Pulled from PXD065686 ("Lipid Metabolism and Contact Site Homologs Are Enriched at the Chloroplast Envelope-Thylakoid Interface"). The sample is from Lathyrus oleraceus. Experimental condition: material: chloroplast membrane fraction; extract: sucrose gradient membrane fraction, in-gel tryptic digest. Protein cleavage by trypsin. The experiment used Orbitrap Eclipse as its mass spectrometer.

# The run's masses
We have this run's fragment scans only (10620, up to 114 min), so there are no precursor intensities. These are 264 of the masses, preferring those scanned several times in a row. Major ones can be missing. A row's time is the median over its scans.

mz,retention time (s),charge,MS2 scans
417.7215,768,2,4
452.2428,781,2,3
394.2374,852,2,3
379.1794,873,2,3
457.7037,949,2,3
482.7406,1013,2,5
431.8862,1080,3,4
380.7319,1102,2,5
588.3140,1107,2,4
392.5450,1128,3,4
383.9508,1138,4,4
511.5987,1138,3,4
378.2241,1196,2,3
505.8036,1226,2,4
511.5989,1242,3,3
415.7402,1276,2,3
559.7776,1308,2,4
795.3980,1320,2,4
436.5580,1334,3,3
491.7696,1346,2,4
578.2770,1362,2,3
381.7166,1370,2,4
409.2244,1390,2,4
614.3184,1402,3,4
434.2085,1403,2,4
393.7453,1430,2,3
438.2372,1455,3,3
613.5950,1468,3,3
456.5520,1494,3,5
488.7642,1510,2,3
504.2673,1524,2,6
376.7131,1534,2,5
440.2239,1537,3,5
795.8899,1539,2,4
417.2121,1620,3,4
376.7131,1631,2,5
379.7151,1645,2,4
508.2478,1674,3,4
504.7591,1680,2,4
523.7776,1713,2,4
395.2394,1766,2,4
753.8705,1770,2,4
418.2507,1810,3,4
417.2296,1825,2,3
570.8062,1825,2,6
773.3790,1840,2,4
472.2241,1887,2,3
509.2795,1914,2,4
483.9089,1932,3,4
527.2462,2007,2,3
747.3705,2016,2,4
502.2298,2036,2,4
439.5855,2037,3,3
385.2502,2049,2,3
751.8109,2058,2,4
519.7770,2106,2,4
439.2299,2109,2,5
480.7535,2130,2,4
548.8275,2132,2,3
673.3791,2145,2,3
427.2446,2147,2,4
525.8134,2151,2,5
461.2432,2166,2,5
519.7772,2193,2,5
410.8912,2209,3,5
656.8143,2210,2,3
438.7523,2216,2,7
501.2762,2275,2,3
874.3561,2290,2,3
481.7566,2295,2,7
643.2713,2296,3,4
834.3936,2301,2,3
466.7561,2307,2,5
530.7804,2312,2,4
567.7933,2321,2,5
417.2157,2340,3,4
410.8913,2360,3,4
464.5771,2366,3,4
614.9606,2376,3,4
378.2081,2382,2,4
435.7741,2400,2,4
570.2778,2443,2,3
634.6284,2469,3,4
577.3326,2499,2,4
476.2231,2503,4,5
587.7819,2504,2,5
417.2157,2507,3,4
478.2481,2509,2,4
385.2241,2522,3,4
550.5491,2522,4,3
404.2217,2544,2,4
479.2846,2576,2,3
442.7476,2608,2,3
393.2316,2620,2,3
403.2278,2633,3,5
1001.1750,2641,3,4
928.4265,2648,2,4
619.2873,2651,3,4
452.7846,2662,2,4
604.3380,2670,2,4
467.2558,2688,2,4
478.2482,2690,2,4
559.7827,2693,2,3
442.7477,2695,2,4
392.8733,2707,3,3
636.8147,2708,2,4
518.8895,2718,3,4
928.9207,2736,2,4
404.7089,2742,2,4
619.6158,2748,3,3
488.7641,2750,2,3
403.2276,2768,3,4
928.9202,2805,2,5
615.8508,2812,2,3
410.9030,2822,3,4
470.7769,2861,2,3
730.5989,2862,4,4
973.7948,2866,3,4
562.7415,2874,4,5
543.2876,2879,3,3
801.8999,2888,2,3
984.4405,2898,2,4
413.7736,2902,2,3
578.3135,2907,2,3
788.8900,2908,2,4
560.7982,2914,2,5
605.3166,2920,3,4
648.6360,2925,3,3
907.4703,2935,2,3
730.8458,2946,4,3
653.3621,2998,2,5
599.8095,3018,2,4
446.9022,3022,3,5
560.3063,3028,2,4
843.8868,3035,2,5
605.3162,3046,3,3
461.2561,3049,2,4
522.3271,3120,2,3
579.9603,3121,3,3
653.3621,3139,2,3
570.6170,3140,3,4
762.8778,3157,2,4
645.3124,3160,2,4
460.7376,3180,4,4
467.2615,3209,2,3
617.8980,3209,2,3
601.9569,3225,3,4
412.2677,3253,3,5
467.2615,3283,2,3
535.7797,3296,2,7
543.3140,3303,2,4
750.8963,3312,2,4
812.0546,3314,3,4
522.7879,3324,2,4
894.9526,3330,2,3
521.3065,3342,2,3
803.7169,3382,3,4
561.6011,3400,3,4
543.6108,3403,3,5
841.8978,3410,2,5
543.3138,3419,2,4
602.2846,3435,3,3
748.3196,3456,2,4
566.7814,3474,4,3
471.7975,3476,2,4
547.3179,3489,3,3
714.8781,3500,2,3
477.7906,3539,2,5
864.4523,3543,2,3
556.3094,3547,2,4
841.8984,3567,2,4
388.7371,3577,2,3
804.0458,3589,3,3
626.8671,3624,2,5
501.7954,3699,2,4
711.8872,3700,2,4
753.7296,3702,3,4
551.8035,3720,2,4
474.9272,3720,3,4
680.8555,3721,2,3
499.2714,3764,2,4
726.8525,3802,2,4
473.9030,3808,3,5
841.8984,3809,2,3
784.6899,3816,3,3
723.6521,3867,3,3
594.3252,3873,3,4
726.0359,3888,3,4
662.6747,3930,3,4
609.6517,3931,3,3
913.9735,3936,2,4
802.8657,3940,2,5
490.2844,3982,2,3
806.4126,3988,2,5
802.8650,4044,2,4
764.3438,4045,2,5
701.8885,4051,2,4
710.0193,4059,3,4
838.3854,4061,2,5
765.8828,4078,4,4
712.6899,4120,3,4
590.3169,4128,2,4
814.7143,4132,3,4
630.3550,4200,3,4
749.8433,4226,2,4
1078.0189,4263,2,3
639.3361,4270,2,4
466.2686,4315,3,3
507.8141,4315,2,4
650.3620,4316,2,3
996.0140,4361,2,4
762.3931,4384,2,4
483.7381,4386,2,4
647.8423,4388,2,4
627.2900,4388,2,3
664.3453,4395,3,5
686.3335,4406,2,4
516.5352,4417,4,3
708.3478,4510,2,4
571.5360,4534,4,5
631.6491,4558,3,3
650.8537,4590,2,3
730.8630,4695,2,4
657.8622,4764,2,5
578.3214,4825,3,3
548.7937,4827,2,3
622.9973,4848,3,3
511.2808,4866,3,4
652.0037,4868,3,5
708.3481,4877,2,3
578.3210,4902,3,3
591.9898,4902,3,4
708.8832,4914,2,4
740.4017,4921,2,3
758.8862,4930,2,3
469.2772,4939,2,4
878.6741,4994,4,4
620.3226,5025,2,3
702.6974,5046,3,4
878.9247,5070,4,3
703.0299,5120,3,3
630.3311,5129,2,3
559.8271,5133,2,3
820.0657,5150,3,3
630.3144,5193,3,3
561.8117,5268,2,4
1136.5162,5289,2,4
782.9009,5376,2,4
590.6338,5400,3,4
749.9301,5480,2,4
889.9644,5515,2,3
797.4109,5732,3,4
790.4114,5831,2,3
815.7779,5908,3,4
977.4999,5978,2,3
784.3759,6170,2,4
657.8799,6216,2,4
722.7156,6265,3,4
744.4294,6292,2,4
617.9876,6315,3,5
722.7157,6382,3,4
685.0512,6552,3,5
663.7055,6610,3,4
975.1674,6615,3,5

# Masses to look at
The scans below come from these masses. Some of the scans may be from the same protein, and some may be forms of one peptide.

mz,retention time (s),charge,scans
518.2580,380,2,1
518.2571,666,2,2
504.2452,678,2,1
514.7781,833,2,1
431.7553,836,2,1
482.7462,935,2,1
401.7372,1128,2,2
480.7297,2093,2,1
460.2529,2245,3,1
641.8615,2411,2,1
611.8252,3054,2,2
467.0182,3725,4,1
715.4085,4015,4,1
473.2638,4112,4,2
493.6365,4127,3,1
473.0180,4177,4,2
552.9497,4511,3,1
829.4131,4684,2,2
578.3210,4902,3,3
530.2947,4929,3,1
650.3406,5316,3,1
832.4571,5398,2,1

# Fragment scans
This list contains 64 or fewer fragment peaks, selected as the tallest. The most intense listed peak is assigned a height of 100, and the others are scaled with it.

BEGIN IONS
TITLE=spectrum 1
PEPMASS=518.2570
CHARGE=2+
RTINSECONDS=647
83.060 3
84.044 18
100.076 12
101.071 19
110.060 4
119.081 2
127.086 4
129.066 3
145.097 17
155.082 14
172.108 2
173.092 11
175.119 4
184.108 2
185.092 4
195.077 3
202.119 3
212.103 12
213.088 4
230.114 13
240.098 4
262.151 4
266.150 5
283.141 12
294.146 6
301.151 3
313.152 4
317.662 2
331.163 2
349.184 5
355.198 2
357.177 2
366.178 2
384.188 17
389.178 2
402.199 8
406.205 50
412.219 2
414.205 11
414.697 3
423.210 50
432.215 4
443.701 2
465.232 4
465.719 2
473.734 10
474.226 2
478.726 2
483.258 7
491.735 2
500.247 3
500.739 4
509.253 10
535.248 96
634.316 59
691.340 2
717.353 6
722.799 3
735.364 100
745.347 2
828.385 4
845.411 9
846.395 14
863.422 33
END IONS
Peak identities: 84.044 imm E-H2O; 101.071 imm Q; 145.097 a2; 155.082 b2-H2O; 173.092 b2; 175.119 y1; 202.119 internal-TQ-CO; 212.103 internal-TQ-H2O; 230.114 internal-TQ; 262.151 y2; 283.141 b3-H2O; 301.151 b3; 313.152 internal-TQT-H2O; 317.662 y6²⁺; 331.163 internal-TQT; 349.184 y3; 384.188 b4-H2O; 389.178 y4-NH3; 402.199 b4; 406.205 y4; 423.210 y8-H2O²⁺; 432.215 y8²⁺; 473.734 y9-H2O²⁺; 474.226 y9-NH3²⁺; 483.258 b5-H2O; 509.253 parent-H2O²⁺; 535.248 y5; 634.316 y6; 717.353 y7-H2O; 735.364 y7; 845.411 y8-H2O; 846.395 y8-NH3; 863.422 y8
Assignment: ATQTVEGSSR
Estimated confidence: confident, 99%
Source protein: Photosystem II reaction center protein H (psbH, D5MAL9)

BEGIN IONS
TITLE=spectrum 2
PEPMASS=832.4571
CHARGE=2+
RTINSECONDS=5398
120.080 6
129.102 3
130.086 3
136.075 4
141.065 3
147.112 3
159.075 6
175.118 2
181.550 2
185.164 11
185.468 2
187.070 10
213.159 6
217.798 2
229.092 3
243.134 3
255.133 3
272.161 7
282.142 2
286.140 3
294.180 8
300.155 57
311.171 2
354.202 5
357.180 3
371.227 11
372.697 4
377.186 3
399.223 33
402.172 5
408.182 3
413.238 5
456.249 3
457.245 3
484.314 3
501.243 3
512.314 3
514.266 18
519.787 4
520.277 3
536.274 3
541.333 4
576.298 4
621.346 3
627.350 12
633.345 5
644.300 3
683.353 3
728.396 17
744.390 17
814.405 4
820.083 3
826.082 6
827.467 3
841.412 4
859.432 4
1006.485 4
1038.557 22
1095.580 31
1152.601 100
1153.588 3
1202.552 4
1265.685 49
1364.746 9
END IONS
Peak identities: 120.080 imm F; 129.102 y1-H2O; 130.086 y1-NH3; 136.075 imm Y; 147.112 y1; 159.075 a2; 185.164 internal-IV-CO; 187.070 b2; 213.159 internal-IV; 243.134 internal-EI; 272.161 a3; 282.142 b3-H2O; 294.180 y2; 300.155 b3; 311.171 internal-PNV; 371.227 a4; 399.223 b4; 457.245 y3; 484.314 a5; 512.314 b5; 514.266 y4; 519.787 y9²⁺; 627.350 y5; 633.345 y12²⁺; 728.396 y6; 827.467 y7; 1038.557 y9; 1095.580 y10; 1152.601 y11; 1265.685 y12; 1364.746 y13
Assignment: GEIVIGGPNVTLGYFK
Estimated confidence: confident, 99%
Source protein: Long chain acyl-CoA synthetase 9 (KIW84_061175, A0A9D5A3T3)

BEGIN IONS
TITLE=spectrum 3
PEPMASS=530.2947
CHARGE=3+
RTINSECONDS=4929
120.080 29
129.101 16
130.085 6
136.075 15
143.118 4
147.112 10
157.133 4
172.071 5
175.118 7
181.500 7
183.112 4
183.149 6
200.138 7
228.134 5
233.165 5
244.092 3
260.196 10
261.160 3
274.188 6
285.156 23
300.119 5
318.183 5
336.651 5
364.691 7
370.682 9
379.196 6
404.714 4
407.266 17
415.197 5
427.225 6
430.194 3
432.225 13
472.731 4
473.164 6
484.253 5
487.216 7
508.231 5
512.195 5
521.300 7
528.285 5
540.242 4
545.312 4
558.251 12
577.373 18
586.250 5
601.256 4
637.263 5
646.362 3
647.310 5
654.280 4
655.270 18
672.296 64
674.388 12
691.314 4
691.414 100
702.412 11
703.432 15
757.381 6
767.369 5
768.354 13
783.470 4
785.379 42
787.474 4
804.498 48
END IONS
Peak identities: 120.080 imm F; 129.101 y1-H2O; 130.085 y1-NH3; 147.112 y1; 172.071 internal-NG; 183.112 b2-NH3; 200.138 b2; 228.134 internal-NI; 233.165 internal-LF-CO; 244.092 internal-N[Deamidated]GA; 260.196 y2; 261.160 internal-LF; 285.156 internal-ING; 318.183 internal-GLF; 336.651 b7²⁺; 407.266 y3; 430.194 b4; 432.225 internal-NGLF; 487.216 b5; 540.242 b6-H2O; 558.251 b6; 577.373 y5; 654.280 b7-H2O; 655.270 b7-NH3; 672.296 b7; 674.388 y6-NH3; 691.414 y6; 757.381 a8; 767.369 b8-H2O; 768.354 b8-NH3; 785.379 b8; 787.474 y7-NH3; 804.498 y7
Assignment: AKDN[Deamidated]GANIINGLFLK
Estimated confidence: probable, 95%
Source protein: Geranylgeranyl diphosphate reductase, chloroplastic (KIW84_041657, A0A9D4XD85)

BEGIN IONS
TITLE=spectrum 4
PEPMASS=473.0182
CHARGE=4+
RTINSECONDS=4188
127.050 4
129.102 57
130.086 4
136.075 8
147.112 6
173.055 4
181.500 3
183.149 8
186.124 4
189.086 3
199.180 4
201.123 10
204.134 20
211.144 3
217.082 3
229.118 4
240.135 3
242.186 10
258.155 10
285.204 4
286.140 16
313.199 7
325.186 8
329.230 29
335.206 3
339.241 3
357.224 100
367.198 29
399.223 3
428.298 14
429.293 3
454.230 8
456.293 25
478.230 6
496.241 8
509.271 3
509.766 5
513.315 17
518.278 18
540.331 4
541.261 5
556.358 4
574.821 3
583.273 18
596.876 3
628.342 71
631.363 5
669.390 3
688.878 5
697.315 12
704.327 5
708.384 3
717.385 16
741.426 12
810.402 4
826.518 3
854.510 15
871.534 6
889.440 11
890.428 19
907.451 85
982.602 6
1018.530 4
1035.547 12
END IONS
Peak identities: 129.102 y1-H2O; 130.086 y1-NH3; 136.075 imm Y; 147.112 y1; 173.055 internal-GD; 183.149 internal-PL-CO; 186.124 y2-H2O; 189.086 internal-SE-CO; 201.123 internal-TV; 204.134 y2; 211.144 internal-PL; 217.082 internal-SE; 229.118 internal-DL; 242.186 internal-LK; 258.155 b2; 286.140 internal-GDL; 325.186 internal-PLN; 329.230 a3; 339.241 internal-LKP; 357.224 b3; 367.198 y3; 399.223 internal-GDLL; 428.298 a4; 454.230 y8²⁺; 456.293 b4; 478.230 y4-H2O; 496.241 y4; 509.271 y9-H2O²⁺; 509.766 y9-NH3²⁺; 513.315 b5; 518.278 y9²⁺; 540.331 b10²⁺; 541.261 internal-PLNSE; 574.821 y10²⁺; 583.273 y5; 596.876 b11²⁺; 628.342 b6; 631.363 y11²⁺; 688.878 y12²⁺; 697.315 y6; 704.327 internal-PLNSEY; 708.384 y13-H2O²⁺; 717.385 y13²⁺; 741.426 b7; 810.402 y7; 826.518 a8; 854.510 b8; 889.440 y8-H2O; 890.428 y8-NH3; 907.451 y8; 982.602 b9; 1018.530 y9-NH3; 1035.547 y9
Assignment: RTVVGDLLKPLNSEYGK
Estimated confidence: confident, 99%
Source protein: Photosystem II reaction center protein H (psbH, D5MAL9)

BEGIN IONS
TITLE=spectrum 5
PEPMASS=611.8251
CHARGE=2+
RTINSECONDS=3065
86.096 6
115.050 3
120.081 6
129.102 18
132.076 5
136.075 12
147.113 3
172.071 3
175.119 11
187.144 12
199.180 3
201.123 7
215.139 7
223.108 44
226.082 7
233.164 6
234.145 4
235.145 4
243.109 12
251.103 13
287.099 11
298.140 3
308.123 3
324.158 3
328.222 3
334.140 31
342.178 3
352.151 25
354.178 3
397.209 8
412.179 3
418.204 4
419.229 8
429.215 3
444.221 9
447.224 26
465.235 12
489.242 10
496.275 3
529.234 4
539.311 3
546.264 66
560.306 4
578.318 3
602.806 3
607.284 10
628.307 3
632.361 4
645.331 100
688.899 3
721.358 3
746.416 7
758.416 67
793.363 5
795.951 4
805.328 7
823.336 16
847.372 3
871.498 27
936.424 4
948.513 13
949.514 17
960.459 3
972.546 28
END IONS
Peak identities: 86.096 imm L/I; 136.075 imm Y; 175.119 y1; 187.144 internal-TL-CO; 215.139 internal-TL; 223.108 a2; 251.103 b2; 324.158 a3; 328.222 internal-TLI; 334.140 b3-H2O; 352.151 b3; 418.204 y3; 447.224 b4-H2O; 465.235 b4; 489.242 y4; 529.234 y5-NH3; 546.264 y5; 560.306 b5-H2O; 578.318 b5; 628.307 y6-NH3; 645.331 y6; 758.416 y7; 871.498 y8; 972.546 y9
Assignment: SYTLIVGANER
Estimated confidence: confident, 99%
Source protein: PsbP C-terminal domain-containing protein (KIW84_066365, A0A9D4WJD8)
Another precursor seems to contribute: NQVDISVKPGAQVVYSK (3+, m/z 611.34): 147.113 y1; 234.145 y2; 243.109 b2; 342.178 b3; 397.209 y3; 496.275 y4; 948.513 y9

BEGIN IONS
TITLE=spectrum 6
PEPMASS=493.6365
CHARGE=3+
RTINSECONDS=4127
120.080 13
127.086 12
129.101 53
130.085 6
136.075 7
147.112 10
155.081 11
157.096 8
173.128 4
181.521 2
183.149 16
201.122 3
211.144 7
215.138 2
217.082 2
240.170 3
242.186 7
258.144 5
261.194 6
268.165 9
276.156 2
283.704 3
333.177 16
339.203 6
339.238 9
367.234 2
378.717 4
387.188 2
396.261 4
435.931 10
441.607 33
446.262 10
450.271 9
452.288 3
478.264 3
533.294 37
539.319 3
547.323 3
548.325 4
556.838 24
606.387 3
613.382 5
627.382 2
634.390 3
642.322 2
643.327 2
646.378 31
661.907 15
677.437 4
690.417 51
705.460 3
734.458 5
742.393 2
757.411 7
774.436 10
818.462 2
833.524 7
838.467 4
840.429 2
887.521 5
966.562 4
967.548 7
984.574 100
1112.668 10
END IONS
Peak identities: 127.086 internal-GP-CO; 129.101 a2; 130.085 y1-NH3; 147.112 y1; 155.081 internal-GP; 157.096 b2; 173.128 internal-IS-CO; 183.149 internal-PL-CO; 201.122 internal-IS; 211.144 internal-PL; 242.186 internal-LK; 258.144 y2-H2O; 268.165 internal-GPL; 276.156 y2; 333.177 y3; 339.203 internal-PLQ; 339.238 a4; 367.234 b4; 378.717 y7-H2O²⁺; 387.188 internal-SLGE; 396.261 internal-GPLK; 441.607 y12³⁺; 446.262 y4; 452.288 internal-PLQI; 533.294 y5; 539.319 internal-PLQIS; 548.325 y10-NH3²⁺; 556.838 y10²⁺; 613.382 y11²⁺; 646.378 y6; 661.907 y12²⁺; 677.437 internal-PLKPLQ; 690.417 y13²⁺; 705.460 b7; 757.411 y7-NH3; 774.436 y7; 833.524 b8; 887.521 y8; 966.562 y9-H2O; 967.548 y9-NH3; 984.574 y9; 1112.668 y10
Assignment: VGPLKPLQISLGEK
Estimated confidence: confident, 99%
Source protein: Uncharacterized protein (KIW84_070139, A0A9D4ZU21)

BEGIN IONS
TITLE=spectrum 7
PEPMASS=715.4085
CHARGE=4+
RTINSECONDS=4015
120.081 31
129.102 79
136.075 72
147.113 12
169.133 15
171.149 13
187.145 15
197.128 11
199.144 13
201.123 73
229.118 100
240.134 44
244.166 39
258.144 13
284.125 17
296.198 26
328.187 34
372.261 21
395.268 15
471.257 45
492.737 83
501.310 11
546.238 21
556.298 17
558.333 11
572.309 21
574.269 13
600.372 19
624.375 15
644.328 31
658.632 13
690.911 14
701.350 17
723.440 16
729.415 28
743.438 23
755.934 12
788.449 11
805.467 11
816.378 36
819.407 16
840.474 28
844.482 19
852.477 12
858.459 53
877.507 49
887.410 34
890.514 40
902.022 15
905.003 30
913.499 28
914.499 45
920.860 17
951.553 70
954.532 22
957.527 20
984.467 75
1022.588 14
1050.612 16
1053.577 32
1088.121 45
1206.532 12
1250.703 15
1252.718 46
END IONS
Peak identities: 129.102 y1-H2O; 147.113 y1; 169.133 internal-PV-CO; 171.149 internal-VV-CO; 197.128 internal-PV; 199.144 internal-VV; 201.123 a2; 229.118 b2; 240.134 internal-EK-H2O; 244.166 y2; 258.144 internal-EK; 296.198 internal-PVV; 328.187 b3; 372.261 y3; 395.268 internal-PVVV; 556.298 b5; 600.372 y5; 690.911 y12²⁺; 729.415 y6; 844.482 y23³⁺; 852.477 b16²⁺; 858.459 y7; 877.507 y24³⁺; 902.022 b17²⁺; 905.003 y16²⁺; 951.553 b9; 954.532 y17²⁺; 957.527 y8; 1050.612 b10; 1088.121 y20²⁺; 1250.703 b12; 1252.718 y11
Assignment: VEVVEKPVAVEAVEKPVVVEEVEKPK
Estimated confidence: confident, 99%
Source protein: Cytochrome c oxidase subunit 6b-1 (KIW84_022221, A0A9D4YBY6)

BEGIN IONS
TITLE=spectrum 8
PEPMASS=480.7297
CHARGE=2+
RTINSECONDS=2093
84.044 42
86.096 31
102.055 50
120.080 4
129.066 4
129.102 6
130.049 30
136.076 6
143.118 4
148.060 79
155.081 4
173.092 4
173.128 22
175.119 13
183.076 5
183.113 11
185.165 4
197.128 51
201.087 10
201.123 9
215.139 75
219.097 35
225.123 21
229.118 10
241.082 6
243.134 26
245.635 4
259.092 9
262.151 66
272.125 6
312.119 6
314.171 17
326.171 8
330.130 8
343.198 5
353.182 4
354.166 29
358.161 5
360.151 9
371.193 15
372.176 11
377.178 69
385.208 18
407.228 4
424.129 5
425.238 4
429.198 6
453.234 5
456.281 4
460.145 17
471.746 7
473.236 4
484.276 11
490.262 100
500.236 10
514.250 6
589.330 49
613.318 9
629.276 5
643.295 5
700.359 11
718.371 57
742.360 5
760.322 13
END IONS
Peak identities: 84.044 imm E-H2O; 86.096 imm L/I; 102.055 imm E; 130.049 y1-H2O; 148.060 y1; 201.087 y2-H2O; 215.139 a2; 219.097 y2; 225.123 b2-H2O; 243.134 b2; 272.125 internal-EAA; 314.171 b3; 330.130 y3-H2O; 358.161 internal-VEE; 371.193 internal-EAAV; 385.208 b4; 429.198 internal-AVEE; 456.281 a5; 484.276 b5; 613.318 b6; 629.276 y6-H2O; 742.360 b7
Assignment: IEAAVEEAE
Estimated confidence: confident, 99%
Source protein: PetM of cytochrome b6/f complex subunit 7 (KIW84_063028, A0A9D4W7G1)

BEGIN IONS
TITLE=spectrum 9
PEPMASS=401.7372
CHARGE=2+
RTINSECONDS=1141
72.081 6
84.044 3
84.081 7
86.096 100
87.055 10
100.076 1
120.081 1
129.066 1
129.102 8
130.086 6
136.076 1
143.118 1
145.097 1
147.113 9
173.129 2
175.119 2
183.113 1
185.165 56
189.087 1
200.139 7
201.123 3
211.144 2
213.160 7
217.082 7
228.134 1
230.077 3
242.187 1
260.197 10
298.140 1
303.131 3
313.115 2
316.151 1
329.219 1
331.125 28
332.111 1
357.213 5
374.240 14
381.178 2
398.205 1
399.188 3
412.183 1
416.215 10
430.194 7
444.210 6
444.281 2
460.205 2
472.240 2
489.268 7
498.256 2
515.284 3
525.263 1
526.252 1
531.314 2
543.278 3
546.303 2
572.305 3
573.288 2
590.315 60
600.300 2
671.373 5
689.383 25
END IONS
Peak identities: 72.081 imm V; 84.081 imm K-NH3; 86.096 imm L/I; 87.055 imm N; 129.102 y1-H2O; 130.086 y1-NH3; 147.113 y1; 173.129 internal-VT-CO; 183.113 internal-VT-H2O; 185.165 a2; 189.087 internal-TD-CO; 200.139 internal-NI-CO; 201.123 internal-VT; 213.160 b2; 217.082 internal-TD; 228.134 internal-NI; 230.077 internal-DN; 242.187 y2-H2O; 260.197 y2; 298.140 internal-VTD-H2O; 313.115 internal-TDN-H2O; 316.151 internal-VTD; 331.125 internal-TDN; 357.213 y3-NH3; 374.240 y3; 430.194 internal-VTDN; 444.210 internal-TDNI; 472.240 y4-NH3; 489.268 y4; 515.284 a5; 525.263 b5-H2O; 526.252 b5-NH3; 543.278 b5; 572.305 y5-H2O; 573.288 y5-NH3; 590.315 y5; 671.373 y6-H2O; 689.383 y6
Assignment: IVTDNIK
Estimated confidence: confident, 99%
Source protein: Sodium/proton antiporter 1 (KIW84_065893, A0A9D5AAD9)

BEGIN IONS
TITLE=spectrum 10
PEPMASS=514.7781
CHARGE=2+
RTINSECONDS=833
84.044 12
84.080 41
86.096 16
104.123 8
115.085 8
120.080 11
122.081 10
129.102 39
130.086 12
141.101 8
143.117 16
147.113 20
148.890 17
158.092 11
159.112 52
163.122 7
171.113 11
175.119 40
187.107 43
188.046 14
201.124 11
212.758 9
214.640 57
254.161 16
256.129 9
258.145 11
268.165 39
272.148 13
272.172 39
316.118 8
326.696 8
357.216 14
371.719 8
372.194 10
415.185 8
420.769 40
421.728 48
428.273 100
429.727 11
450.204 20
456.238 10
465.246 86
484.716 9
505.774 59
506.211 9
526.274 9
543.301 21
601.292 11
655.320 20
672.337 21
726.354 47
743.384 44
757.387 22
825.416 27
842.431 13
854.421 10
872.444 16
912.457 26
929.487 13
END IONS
Peak identities: 84.044 imm E-H2O; 143.117 internal-VA-CO; 158.092 y1-NH3; 159.112 a2; 171.113 internal-VA; 175.119 y1; 187.107 b2; 254.161 y2-H2O; 258.145 internal-SVA; 268.165 b3-H2O; 272.172 y2; 357.216 b4; 372.194 y6²⁺; 415.185 internal-VAED; 421.728 y7²⁺; 428.273 y3; 456.238 y8-H2O²⁺; 465.246 y8²⁺; 505.774 parent-H2O²⁺; 526.274 y4-NH3; 543.301 y4; 601.292 b6; 655.320 y5-NH3; 672.337 y5; 726.354 y6-NH3; 743.384 y6; 757.387 b7; 825.416 y7-NH3; 912.457 y8-NH3; 929.487 y8
Assignment: VSVAEDRPR
Estimated confidence: confident, 99%
Source protein: RRM domain-containing protein (KIW84_053485, A0A9D4WST4)

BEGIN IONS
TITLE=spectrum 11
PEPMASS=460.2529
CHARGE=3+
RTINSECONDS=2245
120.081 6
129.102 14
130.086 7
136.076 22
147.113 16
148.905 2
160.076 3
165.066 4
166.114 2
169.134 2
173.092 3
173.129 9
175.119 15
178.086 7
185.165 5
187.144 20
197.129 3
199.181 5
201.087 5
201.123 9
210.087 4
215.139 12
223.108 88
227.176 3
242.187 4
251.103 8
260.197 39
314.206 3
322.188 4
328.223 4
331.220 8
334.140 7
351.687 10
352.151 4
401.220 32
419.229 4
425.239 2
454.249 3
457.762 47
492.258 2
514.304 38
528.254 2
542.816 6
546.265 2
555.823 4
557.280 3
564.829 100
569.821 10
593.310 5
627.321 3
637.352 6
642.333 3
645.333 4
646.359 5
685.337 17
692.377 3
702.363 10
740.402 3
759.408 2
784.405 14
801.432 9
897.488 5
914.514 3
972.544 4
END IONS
Against scan 5, the neutral mass is about 156.10 Da heavier. Recurring here: that scan's b2, b3 and y1. Shifted by that mass: scan 5's y5 to 702.363 (y6 here), y6 to 801.432 (y7 here), y7 to 914.514 (y8 here).
Peak identities: 136.076 imm Y; 166.114 y2²⁺; 175.119 y1; 187.144 internal-TL-CO; 197.129 internal-TL-H2O; 199.181 internal-LI-CO; 215.139 internal-TL; 223.108 a2; 227.176 internal-LI; 251.103 b2; 328.223 internal-TLI; 331.220 y2; 334.140 b3-H2O; 351.687 y6²⁺; 352.151 b3; 401.220 y7²⁺; 454.249 parent-H2O³⁺; 457.762 y8²⁺; 514.304 y9²⁺; 555.823 y10-H2O²⁺; 557.280 y4-NH3; 564.829 y10²⁺; 637.352 y11-H2O²⁺; 646.359 y11²⁺; 685.337 y6-NH3; 702.363 y6; 784.405 y7-NH3; 801.432 y7; 897.488 y8-NH3; 914.514 y8
Assignment: SYTLIVGANERR
Estimated confidence: confident, 99%
Source protein: PsbP C-terminal domain-containing protein (KIW84_066365, A0A9D4WJD8)

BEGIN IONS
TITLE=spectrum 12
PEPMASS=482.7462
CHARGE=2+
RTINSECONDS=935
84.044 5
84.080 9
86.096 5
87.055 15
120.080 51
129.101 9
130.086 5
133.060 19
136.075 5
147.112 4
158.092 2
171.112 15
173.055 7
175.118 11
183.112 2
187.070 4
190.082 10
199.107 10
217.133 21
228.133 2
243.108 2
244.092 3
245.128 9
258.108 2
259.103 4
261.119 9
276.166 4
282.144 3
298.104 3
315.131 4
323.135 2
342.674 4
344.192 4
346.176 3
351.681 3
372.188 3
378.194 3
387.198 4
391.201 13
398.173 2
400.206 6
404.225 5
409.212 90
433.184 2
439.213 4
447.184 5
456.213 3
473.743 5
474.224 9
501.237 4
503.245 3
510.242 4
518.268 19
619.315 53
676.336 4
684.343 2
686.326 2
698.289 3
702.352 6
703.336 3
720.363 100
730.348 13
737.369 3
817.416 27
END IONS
Peak identities: 84.044 imm Q-NH3; 87.055 imm N; 120.080 imm F; 158.092 y1-NH3; 171.112 internal-PT-CO; 175.118 y1; 199.107 internal-PT; 217.133 a2; 243.108 internal-NQ; 245.128 b2; 276.166 y2; 346.176 b3; 351.681 y6-H2O²⁺; 387.198 y3-NH3; 400.206 y7-H2O²⁺; 404.225 y3; 409.212 y7²⁺; 473.743 parent-H2O²⁺; 501.237 y4-NH3; 518.268 y4; 619.315 y5; 702.352 y6-H2O; 703.336 y6-NH3; 720.363 y6; 817.416 y7
Assignment: FPTTNQTR
Estimated confidence: confident, 99%
Source protein: Cytochrome c oxidase subunit 6b-1 (KIW84_022221, A0A9D4YBY6)

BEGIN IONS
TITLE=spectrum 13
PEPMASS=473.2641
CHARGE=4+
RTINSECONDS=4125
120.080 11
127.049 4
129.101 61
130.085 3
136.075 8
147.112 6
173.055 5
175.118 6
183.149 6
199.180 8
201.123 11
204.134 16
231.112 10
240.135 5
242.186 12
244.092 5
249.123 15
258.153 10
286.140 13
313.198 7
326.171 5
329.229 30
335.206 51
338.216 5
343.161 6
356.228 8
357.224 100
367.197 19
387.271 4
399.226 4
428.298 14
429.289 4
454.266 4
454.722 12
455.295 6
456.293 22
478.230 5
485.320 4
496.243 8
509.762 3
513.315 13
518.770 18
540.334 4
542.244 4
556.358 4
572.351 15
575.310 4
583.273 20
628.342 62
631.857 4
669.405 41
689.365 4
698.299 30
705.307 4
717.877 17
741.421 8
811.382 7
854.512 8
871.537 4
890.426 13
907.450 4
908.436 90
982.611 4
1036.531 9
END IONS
Relative to scan 4, this peptide measures about 0.98 Da heavier. Shared peaks include that scan's b8, b9, b10²⁺, y1, y2, y3, y4 and y5. Moved by the same mass, divided by the ion's charge: scan 4's y6 to 698.299, y7 to 811.382, y8 to 908.436, y8²⁺ to 454.722, y9 to 1036.531.
Peak identities: 129.101 y1-H2O; 130.085 y1-NH3; 136.075 imm Y; 147.112 y1; 173.055 internal-GD; 201.123 internal-TV; 204.134 y2; 242.186 internal-LK; 258.153 b2; 286.140 internal-GDL; 326.171 internal-PLN[Deamidated]; 329.229 a3; 357.224 b3; 367.197 y3; 399.226 internal-GDLL; 428.298 a4; 454.266 internal-KPLN[Deamidated]; 454.722 y8²⁺; 456.293 b4; 478.230 y4-H2O; 485.320 a5; 496.243 y4; 509.762 y9-H2O²⁺; 513.315 b5; 518.770 y9²⁺; 540.334 b10²⁺; 542.244 internal-PLN[Deamidated]SE; 575.310 y10²⁺; 583.273 y5; 628.342 b6; 631.857 y11²⁺; 689.365 y12²⁺; 698.299 y6; 705.307 internal-PLN[Deamidated]SEY; 717.877 y13²⁺; 741.421 b7; 811.382 y7; 854.512 b8; 890.426 y8-H2O; 908.436 y8; 982.611 b9; 1036.531 y9
Assignment: RTVVGDLLKPLN[Deamidated]SEYGK
Estimated confidence: confident, 99%
Source protein: Photosystem II reaction center protein H (psbH, D5MAL9)

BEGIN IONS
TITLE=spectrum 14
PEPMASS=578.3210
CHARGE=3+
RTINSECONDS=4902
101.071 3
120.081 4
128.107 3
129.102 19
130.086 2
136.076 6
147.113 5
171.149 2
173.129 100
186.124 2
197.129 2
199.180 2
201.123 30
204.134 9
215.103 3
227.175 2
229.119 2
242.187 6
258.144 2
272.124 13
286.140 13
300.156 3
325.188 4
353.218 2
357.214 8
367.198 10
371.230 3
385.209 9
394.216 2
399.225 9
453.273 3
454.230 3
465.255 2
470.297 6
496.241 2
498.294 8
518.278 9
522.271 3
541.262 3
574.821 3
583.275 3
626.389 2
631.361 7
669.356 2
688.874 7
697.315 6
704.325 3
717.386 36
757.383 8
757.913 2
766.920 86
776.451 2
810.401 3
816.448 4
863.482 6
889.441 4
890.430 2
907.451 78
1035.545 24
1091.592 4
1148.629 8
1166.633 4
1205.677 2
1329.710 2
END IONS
Against scan 4, this peptide measures about 156.10 Da lighter. The peaks in common include that scan's y8, y8²⁺, y9, y9²⁺, y10²⁺, y11²⁺, y12²⁺ and y13²⁺. Moved by the same mass: that scan's b3 to 201.123 (b2 here), b5 to 357.214 (b4 here).
Peak identities: 129.102 y1-H2O; 130.086 y1-NH3; 136.076 imm Y; 147.113 y1; 173.129 a2; 186.124 y2-H2O; 199.180 internal-LL-CO; 201.123 b2; 204.134 y2; 227.175 internal-LL; 229.119 internal-DL; 242.187 internal-LK; 272.124 internal-VGD; 325.188 internal-PLN; 357.214 b4; 367.198 y3; 385.209 internal-VGDL; 453.273 b9-H2O²⁺; 454.230 y8²⁺; 470.297 internal-DLLK; 496.241 y4; 518.278 y9²⁺; 541.262 internal-PLNSE; 574.821 y10²⁺; 583.275 y5; 631.361 y11²⁺; 688.874 y12²⁺; 697.315 y6; 704.325 internal-PLNSEY; 717.386 y13²⁺; 757.913 y14-H2O²⁺; 766.920 y14²⁺; 810.401 y7; 816.448 y15²⁺; 889.441 y8-H2O; 890.430 y8-NH3; 907.451 y8; 1035.545 y9; 1148.629 y10
Assignment: TVVGDLLKPLNSEYGK
Estimated confidence: confident, 99%
Source protein: Photosystem II reaction center protein H (psbH, D5MAL9)
Another precursor seems to contribute: VDAIELDLSSLDSVKK (3+, m/z 577.98): 215.103 b2; 286.140 b3; 399.225 b4; 776.451 y7; 863.482 y8; 1091.592 y10

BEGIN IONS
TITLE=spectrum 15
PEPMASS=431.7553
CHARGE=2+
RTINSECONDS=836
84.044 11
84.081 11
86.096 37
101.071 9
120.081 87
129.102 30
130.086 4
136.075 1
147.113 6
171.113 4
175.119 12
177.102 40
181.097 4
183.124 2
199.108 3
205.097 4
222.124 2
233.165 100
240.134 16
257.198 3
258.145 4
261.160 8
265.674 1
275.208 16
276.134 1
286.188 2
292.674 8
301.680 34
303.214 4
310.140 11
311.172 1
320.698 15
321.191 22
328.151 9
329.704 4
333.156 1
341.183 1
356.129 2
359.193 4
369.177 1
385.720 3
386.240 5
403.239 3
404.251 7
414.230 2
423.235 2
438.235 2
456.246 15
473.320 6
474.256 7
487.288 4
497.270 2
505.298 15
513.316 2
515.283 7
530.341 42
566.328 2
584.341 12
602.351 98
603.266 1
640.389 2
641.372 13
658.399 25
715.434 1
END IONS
Peak identities: 84.044 imm E-H2O; 84.081 imm K-NH3; 86.096 imm L/I; 120.081 imm F; 129.102 y1-H2O; 130.086 y1-NH3; 147.113 y1; 171.113 internal-PT-CO; 181.097 internal-PT-H2O; 199.108 internal-PT; 233.165 a2; 240.134 internal-EK-H2O; 257.198 y2-H2O; 258.145 internal-EK; 261.160 b2; 275.208 y2; 292.674 y5-H2O²⁺; 301.680 y5²⁺; 310.140 internal-PTE-H2O; 328.151 internal-PTE; 341.183 internal-TEK-H2O; 359.193 internal-TEK; 386.240 y3-H2O; 404.251 y3; 456.246 internal-PTEK; 487.288 y4-H2O; 505.298 y4; 584.341 y5-H2O; 602.351 y5; 715.434 y6
Assignment: FIPTEKK
Estimated confidence: confident, 99%
Source protein: PsbP C-terminal domain-containing protein (KIW84_066365, A0A9D4WJD8)

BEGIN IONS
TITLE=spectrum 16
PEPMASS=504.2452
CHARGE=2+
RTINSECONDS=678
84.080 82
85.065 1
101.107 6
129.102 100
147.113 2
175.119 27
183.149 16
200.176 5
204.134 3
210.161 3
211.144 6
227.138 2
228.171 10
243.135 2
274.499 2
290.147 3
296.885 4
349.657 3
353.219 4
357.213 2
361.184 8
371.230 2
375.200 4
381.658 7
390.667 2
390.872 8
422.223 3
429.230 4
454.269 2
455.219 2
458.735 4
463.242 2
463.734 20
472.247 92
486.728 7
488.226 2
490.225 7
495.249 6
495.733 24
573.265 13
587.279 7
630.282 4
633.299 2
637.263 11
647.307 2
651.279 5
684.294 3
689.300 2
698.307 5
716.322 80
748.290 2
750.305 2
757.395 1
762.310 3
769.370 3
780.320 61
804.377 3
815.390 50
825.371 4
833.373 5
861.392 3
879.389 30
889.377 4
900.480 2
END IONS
Peak identities: 84.080 imm K-NH3; 101.107 a1; 175.119 y1; 200.176 a2; 210.161 b2-H2O; 211.144 b2-NH3; 228.171 b2; 357.213 b3; 381.658 y6-H2O²⁺; 390.667 y6²⁺; 472.247 parent-CH4SO²⁺; 495.733 parent-NH3²⁺; 587.279 y5-CH4SO; 651.279 y5; 716.322 y6-CH4SO; 762.310 y6-H2O; 769.370 b7-CH4SO; 780.320 y6; 815.390 y7-CH4SO; 833.373 b7; 879.389 y7
Assignment: KVEM[Oxidation]DDVR
Estimated confidence: probable, 95%
Source protein: Uncharacterized protein (KIW84_012944, A0A9D5BJ17)

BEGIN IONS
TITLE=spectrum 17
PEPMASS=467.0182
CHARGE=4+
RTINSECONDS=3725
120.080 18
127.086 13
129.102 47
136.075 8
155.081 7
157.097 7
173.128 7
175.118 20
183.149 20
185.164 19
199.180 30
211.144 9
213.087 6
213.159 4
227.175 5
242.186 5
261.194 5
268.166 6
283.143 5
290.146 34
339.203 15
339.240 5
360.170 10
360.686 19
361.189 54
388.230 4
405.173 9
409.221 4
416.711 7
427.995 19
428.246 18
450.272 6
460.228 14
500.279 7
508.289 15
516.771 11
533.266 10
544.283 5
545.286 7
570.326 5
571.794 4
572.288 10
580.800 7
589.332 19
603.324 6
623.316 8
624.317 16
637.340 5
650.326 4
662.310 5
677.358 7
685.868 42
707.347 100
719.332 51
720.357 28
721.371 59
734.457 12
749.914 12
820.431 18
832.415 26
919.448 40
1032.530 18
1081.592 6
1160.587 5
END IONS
Against scan 6, the neutral mass is about 386.16 Da heavier. Recurring here: scan 6's b2. Moved by the same mass: that scan's y1 to 533.266 (y4 here), y2 to 662.310 (y5 here), y3 to 719.332 (y6 here), y4 to 832.415 (y7 here), y5 to 919.448 (y8 here).
Peak identities: 127.086 internal-GP-CO; 129.102 a2; 155.081 internal-GP; 157.097 b2; 175.118 y1; 183.149 internal-PL-CO; 211.144 internal-PL; 242.186 internal-LK; 268.166 internal-GPL; 290.146 y2; 339.203 internal-PLQ; 339.240 internal-PLK; 360.170 y6²⁺; 405.173 y3; 416.711 y7²⁺; 427.995 y15⁴⁺; 428.246 y15⁴⁺ 13C; 460.228 y8²⁺; 500.279 y13³⁺; 516.771 y9²⁺; 533.266 y4; 570.326 y15³⁺; 571.794 y10-H2O²⁺; 572.288 y10-NH3²⁺; 580.800 y10²⁺; 589.332 y16³⁺; 637.340 y11²⁺; 662.310 y5; 677.358 y12-NH3²⁺; 685.868 y12²⁺; 719.332 y6; 749.914 y13²⁺; 832.415 y7; 919.448 y8; 1032.530 y9; 1160.587 y10
Assignment: VGPLKPLQISLGEKDDR
Estimated confidence: confident, 99%
Source protein: Uncharacterized protein (KIW84_070139, A0A9D4ZU21)

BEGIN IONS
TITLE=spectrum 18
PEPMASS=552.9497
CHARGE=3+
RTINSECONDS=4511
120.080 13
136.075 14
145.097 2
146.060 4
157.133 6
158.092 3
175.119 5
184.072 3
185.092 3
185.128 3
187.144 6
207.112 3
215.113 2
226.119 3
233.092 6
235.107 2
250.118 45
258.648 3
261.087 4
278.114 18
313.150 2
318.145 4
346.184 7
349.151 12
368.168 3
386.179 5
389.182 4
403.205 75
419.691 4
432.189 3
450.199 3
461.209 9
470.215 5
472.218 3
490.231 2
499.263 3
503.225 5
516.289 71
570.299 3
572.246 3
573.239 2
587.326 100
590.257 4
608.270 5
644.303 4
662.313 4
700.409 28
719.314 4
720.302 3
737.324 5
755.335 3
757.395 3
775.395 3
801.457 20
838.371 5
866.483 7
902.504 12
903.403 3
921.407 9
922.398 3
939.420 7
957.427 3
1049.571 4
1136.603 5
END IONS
Peak identities: 120.080 imm F; 136.075 imm Y; 157.133 internal-LA-CO; 158.092 y1-NH3; 175.119 y1; 185.128 internal-LA; 207.112 internal-YA-CO; 215.113 y2-NH3; 235.107 internal-YA; 250.118 a2; 258.648 y5²⁺; 261.087 b2-NH3; 278.114 b2; 346.184 y3; 349.151 b3; 386.179 y4-NH3; 403.205 y4; 432.189 b4-H2O; 450.199 b4; 499.263 y5-NH3; 503.225 b5-H2O; 516.289 y5; 570.299 y6-NH3; 587.326 y6; 590.257 b6-H2O; 608.270 b6; 700.409 y7; 737.324 b7-H2O; 755.335 b7; 801.457 y8; 838.371 b8-H2O; 902.504 y9; 939.420 b9-H2O; 957.427 b9; 1049.571 y10; 1136.603 y11
Assignment: NYATASFTTLAIGNGR
Estimated confidence: confident, 99%
Source protein: PsbP C-terminal domain-containing protein (KIW84_066365, A0A9D4WJD8)

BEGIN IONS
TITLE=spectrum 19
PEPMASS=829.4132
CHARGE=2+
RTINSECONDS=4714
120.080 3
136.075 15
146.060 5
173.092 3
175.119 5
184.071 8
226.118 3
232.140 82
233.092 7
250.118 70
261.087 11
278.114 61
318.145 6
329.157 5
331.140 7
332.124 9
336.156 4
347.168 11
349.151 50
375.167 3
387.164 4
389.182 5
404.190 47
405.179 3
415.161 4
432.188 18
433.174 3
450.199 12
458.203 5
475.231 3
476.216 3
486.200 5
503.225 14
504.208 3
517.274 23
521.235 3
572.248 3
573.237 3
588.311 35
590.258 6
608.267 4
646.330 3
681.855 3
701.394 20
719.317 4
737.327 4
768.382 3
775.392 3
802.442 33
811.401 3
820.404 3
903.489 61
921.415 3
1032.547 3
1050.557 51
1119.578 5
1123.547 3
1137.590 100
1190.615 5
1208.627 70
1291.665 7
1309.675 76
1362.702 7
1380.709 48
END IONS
Against scan 18, this peptide measures about 0.98 Da heavier. Recurring here: that scan's b2, b3, b4, b6 and y1. Shifted by that mass: scan 18's y3 to 347.168, y4 to 404.190, y5 to 517.274, y6 to 588.311, y7 to 701.394.
Peak identities: 120.080 imm F; 136.075 imm Y; 173.092 internal-AT; 175.119 y1; 232.140 y2; 250.118 a2; 261.087 b2-NH3; 278.114 b2; 318.145 internal-YAT-H2O; 329.157 y3-H2O; 331.140 b3-H2O; 332.124 b3-NH3; 336.156 internal-YAT; 347.168 y3; 349.151 b3; 387.164 y4-NH3; 404.190 y4; 432.188 b4-H2O; 433.174 b4-NH3; 450.199 b4; 503.225 b5-H2O; 504.208 b5-NH3; 517.274 y5; 521.235 b5; 588.311 y6; 590.258 b6-H2O; 608.267 b6; 646.330 y13-H2O²⁺; 681.855 y14-H2O²⁺; 701.394 y7; 737.327 b7-H2O; 802.442 y8; 820.404 parent-H2O²⁺; 903.489 y9; 1032.547 y10-H2O; 1050.557 y10; 1119.578 y11-H2O; 1123.547 b11-H2O; 1137.590 y11; 1190.615 y12-H2O; 1208.627 y12; 1291.665 y13-H2O; 1309.675 y13; 1362.702 y14-H2O; 1380.709 y14
Assignment: NYATASFTTLAIGN[Deamidated]GR
Estimated confidence: confident, 99%
Source protein: PsbP C-terminal domain-containing protein (KIW84_066365, A0A9D4WJD8)

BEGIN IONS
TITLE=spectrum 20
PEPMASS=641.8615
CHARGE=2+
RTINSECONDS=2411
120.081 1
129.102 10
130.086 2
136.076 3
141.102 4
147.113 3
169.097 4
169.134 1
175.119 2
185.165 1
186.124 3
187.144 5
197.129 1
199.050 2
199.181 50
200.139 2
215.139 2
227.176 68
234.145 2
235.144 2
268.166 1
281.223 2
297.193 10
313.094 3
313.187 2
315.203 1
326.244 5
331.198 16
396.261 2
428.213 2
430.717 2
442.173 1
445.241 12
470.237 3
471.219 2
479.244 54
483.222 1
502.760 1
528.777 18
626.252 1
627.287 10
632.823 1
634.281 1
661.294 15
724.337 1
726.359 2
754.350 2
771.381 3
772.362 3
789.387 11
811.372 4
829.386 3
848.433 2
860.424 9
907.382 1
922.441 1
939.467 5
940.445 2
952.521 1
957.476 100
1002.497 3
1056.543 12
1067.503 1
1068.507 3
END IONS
Peak identities: 120.081 imm F; 129.102 y1-H2O; 130.086 y1-NH3; 147.113 y1; 169.134 internal-VP-CO; 197.129 internal-VP; 199.181 a2; 227.176 b2; 315.203 y3-H2O; 326.244 b3; 430.717 y7²⁺; 470.237 y8-H2O²⁺; 479.244 y8²⁺; 528.777 y9²⁺; 860.424 y7; 939.467 y8-H2O; 940.445 y8-NH3; 957.476 y8; 1056.543 y9
Assignment: ILVPDFHQSVK
Estimated confidence: probable, 90%
Source protein: 3-ketoacyl-CoA synthase (KIW84_060193, A0A9D4W0P5)

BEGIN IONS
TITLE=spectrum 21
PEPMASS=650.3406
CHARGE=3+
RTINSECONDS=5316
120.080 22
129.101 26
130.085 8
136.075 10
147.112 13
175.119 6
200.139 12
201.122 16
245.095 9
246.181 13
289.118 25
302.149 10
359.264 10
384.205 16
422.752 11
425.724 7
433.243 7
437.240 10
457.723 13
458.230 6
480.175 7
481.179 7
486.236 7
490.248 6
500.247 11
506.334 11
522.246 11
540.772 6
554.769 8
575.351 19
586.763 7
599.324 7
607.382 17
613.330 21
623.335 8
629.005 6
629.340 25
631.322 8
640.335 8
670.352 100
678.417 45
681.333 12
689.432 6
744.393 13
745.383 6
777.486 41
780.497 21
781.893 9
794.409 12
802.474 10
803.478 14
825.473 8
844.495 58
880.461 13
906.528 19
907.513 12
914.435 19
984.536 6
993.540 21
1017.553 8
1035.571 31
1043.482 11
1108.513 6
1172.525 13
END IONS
Peak identities: 120.080 imm F; 129.101 y1-H2O; 130.085 y1-NH3; 147.112 y1; 201.122 a2; 245.095 internal-PM[Oxidation]; 246.181 y2; 359.264 y3; 384.205 b7²⁺; 433.243 internal-ATFL; 457.723 b8²⁺; 500.247 b4; 506.334 y4; 522.246 b9²⁺; 586.763 b10²⁺; 607.382 y5; 613.330 b5; 629.005 parent-CH4SO³⁺; 631.322 y11-H2O²⁺; 640.335 y11²⁺; 670.352 b6; 678.417 y6; 777.486 y7; 906.528 y8; 914.435 b8; 1017.553 y9-H2O; 1035.571 y9; 1043.482 b9; 1172.525 b10
Assignment: DIRDLGPM[Oxidation]EEVATFLVK
Estimated confidence: confident, 99%
Source protein: PsbP C-terminal domain-containing protein (KIW84_066365, A0A9D4WJD8)

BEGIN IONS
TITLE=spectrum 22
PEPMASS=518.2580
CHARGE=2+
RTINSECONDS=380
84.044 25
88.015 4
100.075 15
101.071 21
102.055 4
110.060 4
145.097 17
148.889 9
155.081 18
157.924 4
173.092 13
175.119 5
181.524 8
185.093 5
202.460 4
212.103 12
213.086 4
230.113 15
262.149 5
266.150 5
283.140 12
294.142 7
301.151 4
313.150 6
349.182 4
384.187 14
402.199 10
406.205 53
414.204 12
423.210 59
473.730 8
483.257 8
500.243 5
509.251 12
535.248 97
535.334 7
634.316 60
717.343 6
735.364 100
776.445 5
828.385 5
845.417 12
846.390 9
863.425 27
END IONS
Same precursor as scan 1, but 4 min earlier. Recurring here: that scan's y1, y2, y3, y4, y5, y6, y7 and y8.
Peak identities: 84.044 imm E-H2O; 101.071 imm Q; 102.055 imm E; 145.097 a2; 155.081 b2-H2O; 173.092 b2; 175.119 y1; 212.103 internal-TQ-H2O; 230.113 internal-TQ; 262.149 y2; 283.140 b3-H2O; 301.151 b3; 349.182 y3; 384.187 b4-H2O; 402.199 b4; 406.205 y4; 423.210 y8-H2O²⁺; 473.730 y9-H2O²⁺; 483.257 b5-H2O; 509.251 parent-H2O²⁺; 535.248 y5; 634.316 y6; 735.364 y7; 845.417 y8-H2O; 846.390 y8-NH3; 863.425 y8
Assignment: ATQTVEGSSR
Estimated confidence: confident, 99%
Source protein: Photosystem II reaction center protein H (psbH, D5MAL9)

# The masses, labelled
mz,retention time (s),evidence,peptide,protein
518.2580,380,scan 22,ATQTVEGSSR,psbH
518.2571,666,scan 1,ATQTVEGSSR,psbH
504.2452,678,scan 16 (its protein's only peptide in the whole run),KVEM[Oxidation]DDVR,Uncharacterized protein (A0A9D5BJ17) (rests on one peptide)
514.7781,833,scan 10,VSVAEDRPR,RRM domain-containing protein (A0A9D4WST4)
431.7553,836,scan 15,FIPTEKK,PsbP C-terminal domain-containing protein (A0A9D4WJD8)
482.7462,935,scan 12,FPTTNQTR,Cytochrome c oxidase subunit 6b-1 (A0A9D4YBY6)
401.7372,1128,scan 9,IVTDNIK,Sodium/proton antiporter 1 (A0A9D5AAD9)
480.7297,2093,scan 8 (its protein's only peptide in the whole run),IEAAVEEAE,PetM of cytochrome b6/f complex subunit 7 (A0A9D4W7G1) (rests on one peptide)
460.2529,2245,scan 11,SYTLIVGANERR,PsbP C-terminal domain-containing protein (A0A9D4WJD8)
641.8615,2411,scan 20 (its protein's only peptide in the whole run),ILVPDFHQSVK,3-ketoacyl-CoA synthase (A0A9D4W0P5) (rests on one peptide)
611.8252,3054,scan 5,SYTLIVGANER,PsbP C-terminal domain-containing protein (A0A9D4WJD8)
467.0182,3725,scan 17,VGPLKPLQISLGEKDDR,Uncharacterized protein (A0A9D4ZU21)
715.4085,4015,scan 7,VEVVEKPVAVEAVEKPVVVEEVEKPK,Cytochrome c oxidase subunit 6b-1 (A0A9D4YBY6)
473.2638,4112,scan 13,RTVVGDLLKPLN[Deamidated]SEYGK,psbH
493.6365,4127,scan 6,VGPLKPLQISLGEK,Uncharacterized protein (A0A9D4ZU21)
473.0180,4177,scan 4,RTVVGDLLKPLNSEYGK,psbH
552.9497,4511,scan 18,NYATASFTTLAIGNGR,PsbP C-terminal domain-containing protein (A0A9D4WJD8)
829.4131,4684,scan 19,NYATASFTTLAIGN[Deamidated]GR,PsbP C-terminal domain-containing protein (A0A9D4WJD8)
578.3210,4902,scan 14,TVVGDLLKPLNSEYGK,psbH
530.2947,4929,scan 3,AKDN[Deamidated]GANIINGLFLK,"Geranylgeranyl diphosphate reductase, chloroplastic (A0A9D4XD85)"
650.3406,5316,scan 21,DIRDLGPM[Oxidation]EEVATFLVK,PsbP C-terminal domain-containing protein (A0A9D4WJD8)
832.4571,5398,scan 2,GEIVIGGPNVTLGYFK,Long chain acyl-CoA synthetase 9 (A0A9D5A3T3)

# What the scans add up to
- Scans 1, 4, 13, 14 and 22: 3 peptides of Photosystem II reaction center protein H (psbH, D5MAL9). These scans cover residues 2-11 and 16-32 of its 73 residues.
- Scans 5, 11, 15, 18, 19 and 21: 5 peptides of PsbP C-terminal domain-containing protein (KIW84_066365, A0A9D4WJD8). These scans cover residues 128-151 and 187-214 of its 234 residues.
- Scans 6 and 17: 2 peptides of Uncharacterized protein (KIW84_070139, A0A9D4ZU21). These scans cover residues 198-214 of its 253 residues.
- Scans 7 and 12: 2 peptides of Cytochrome c oxidase subunit 6b-1 (KIW84_022221, A0A9D4YBY6). These scans cover residues 24-49 and 127-134 of its 189 residues.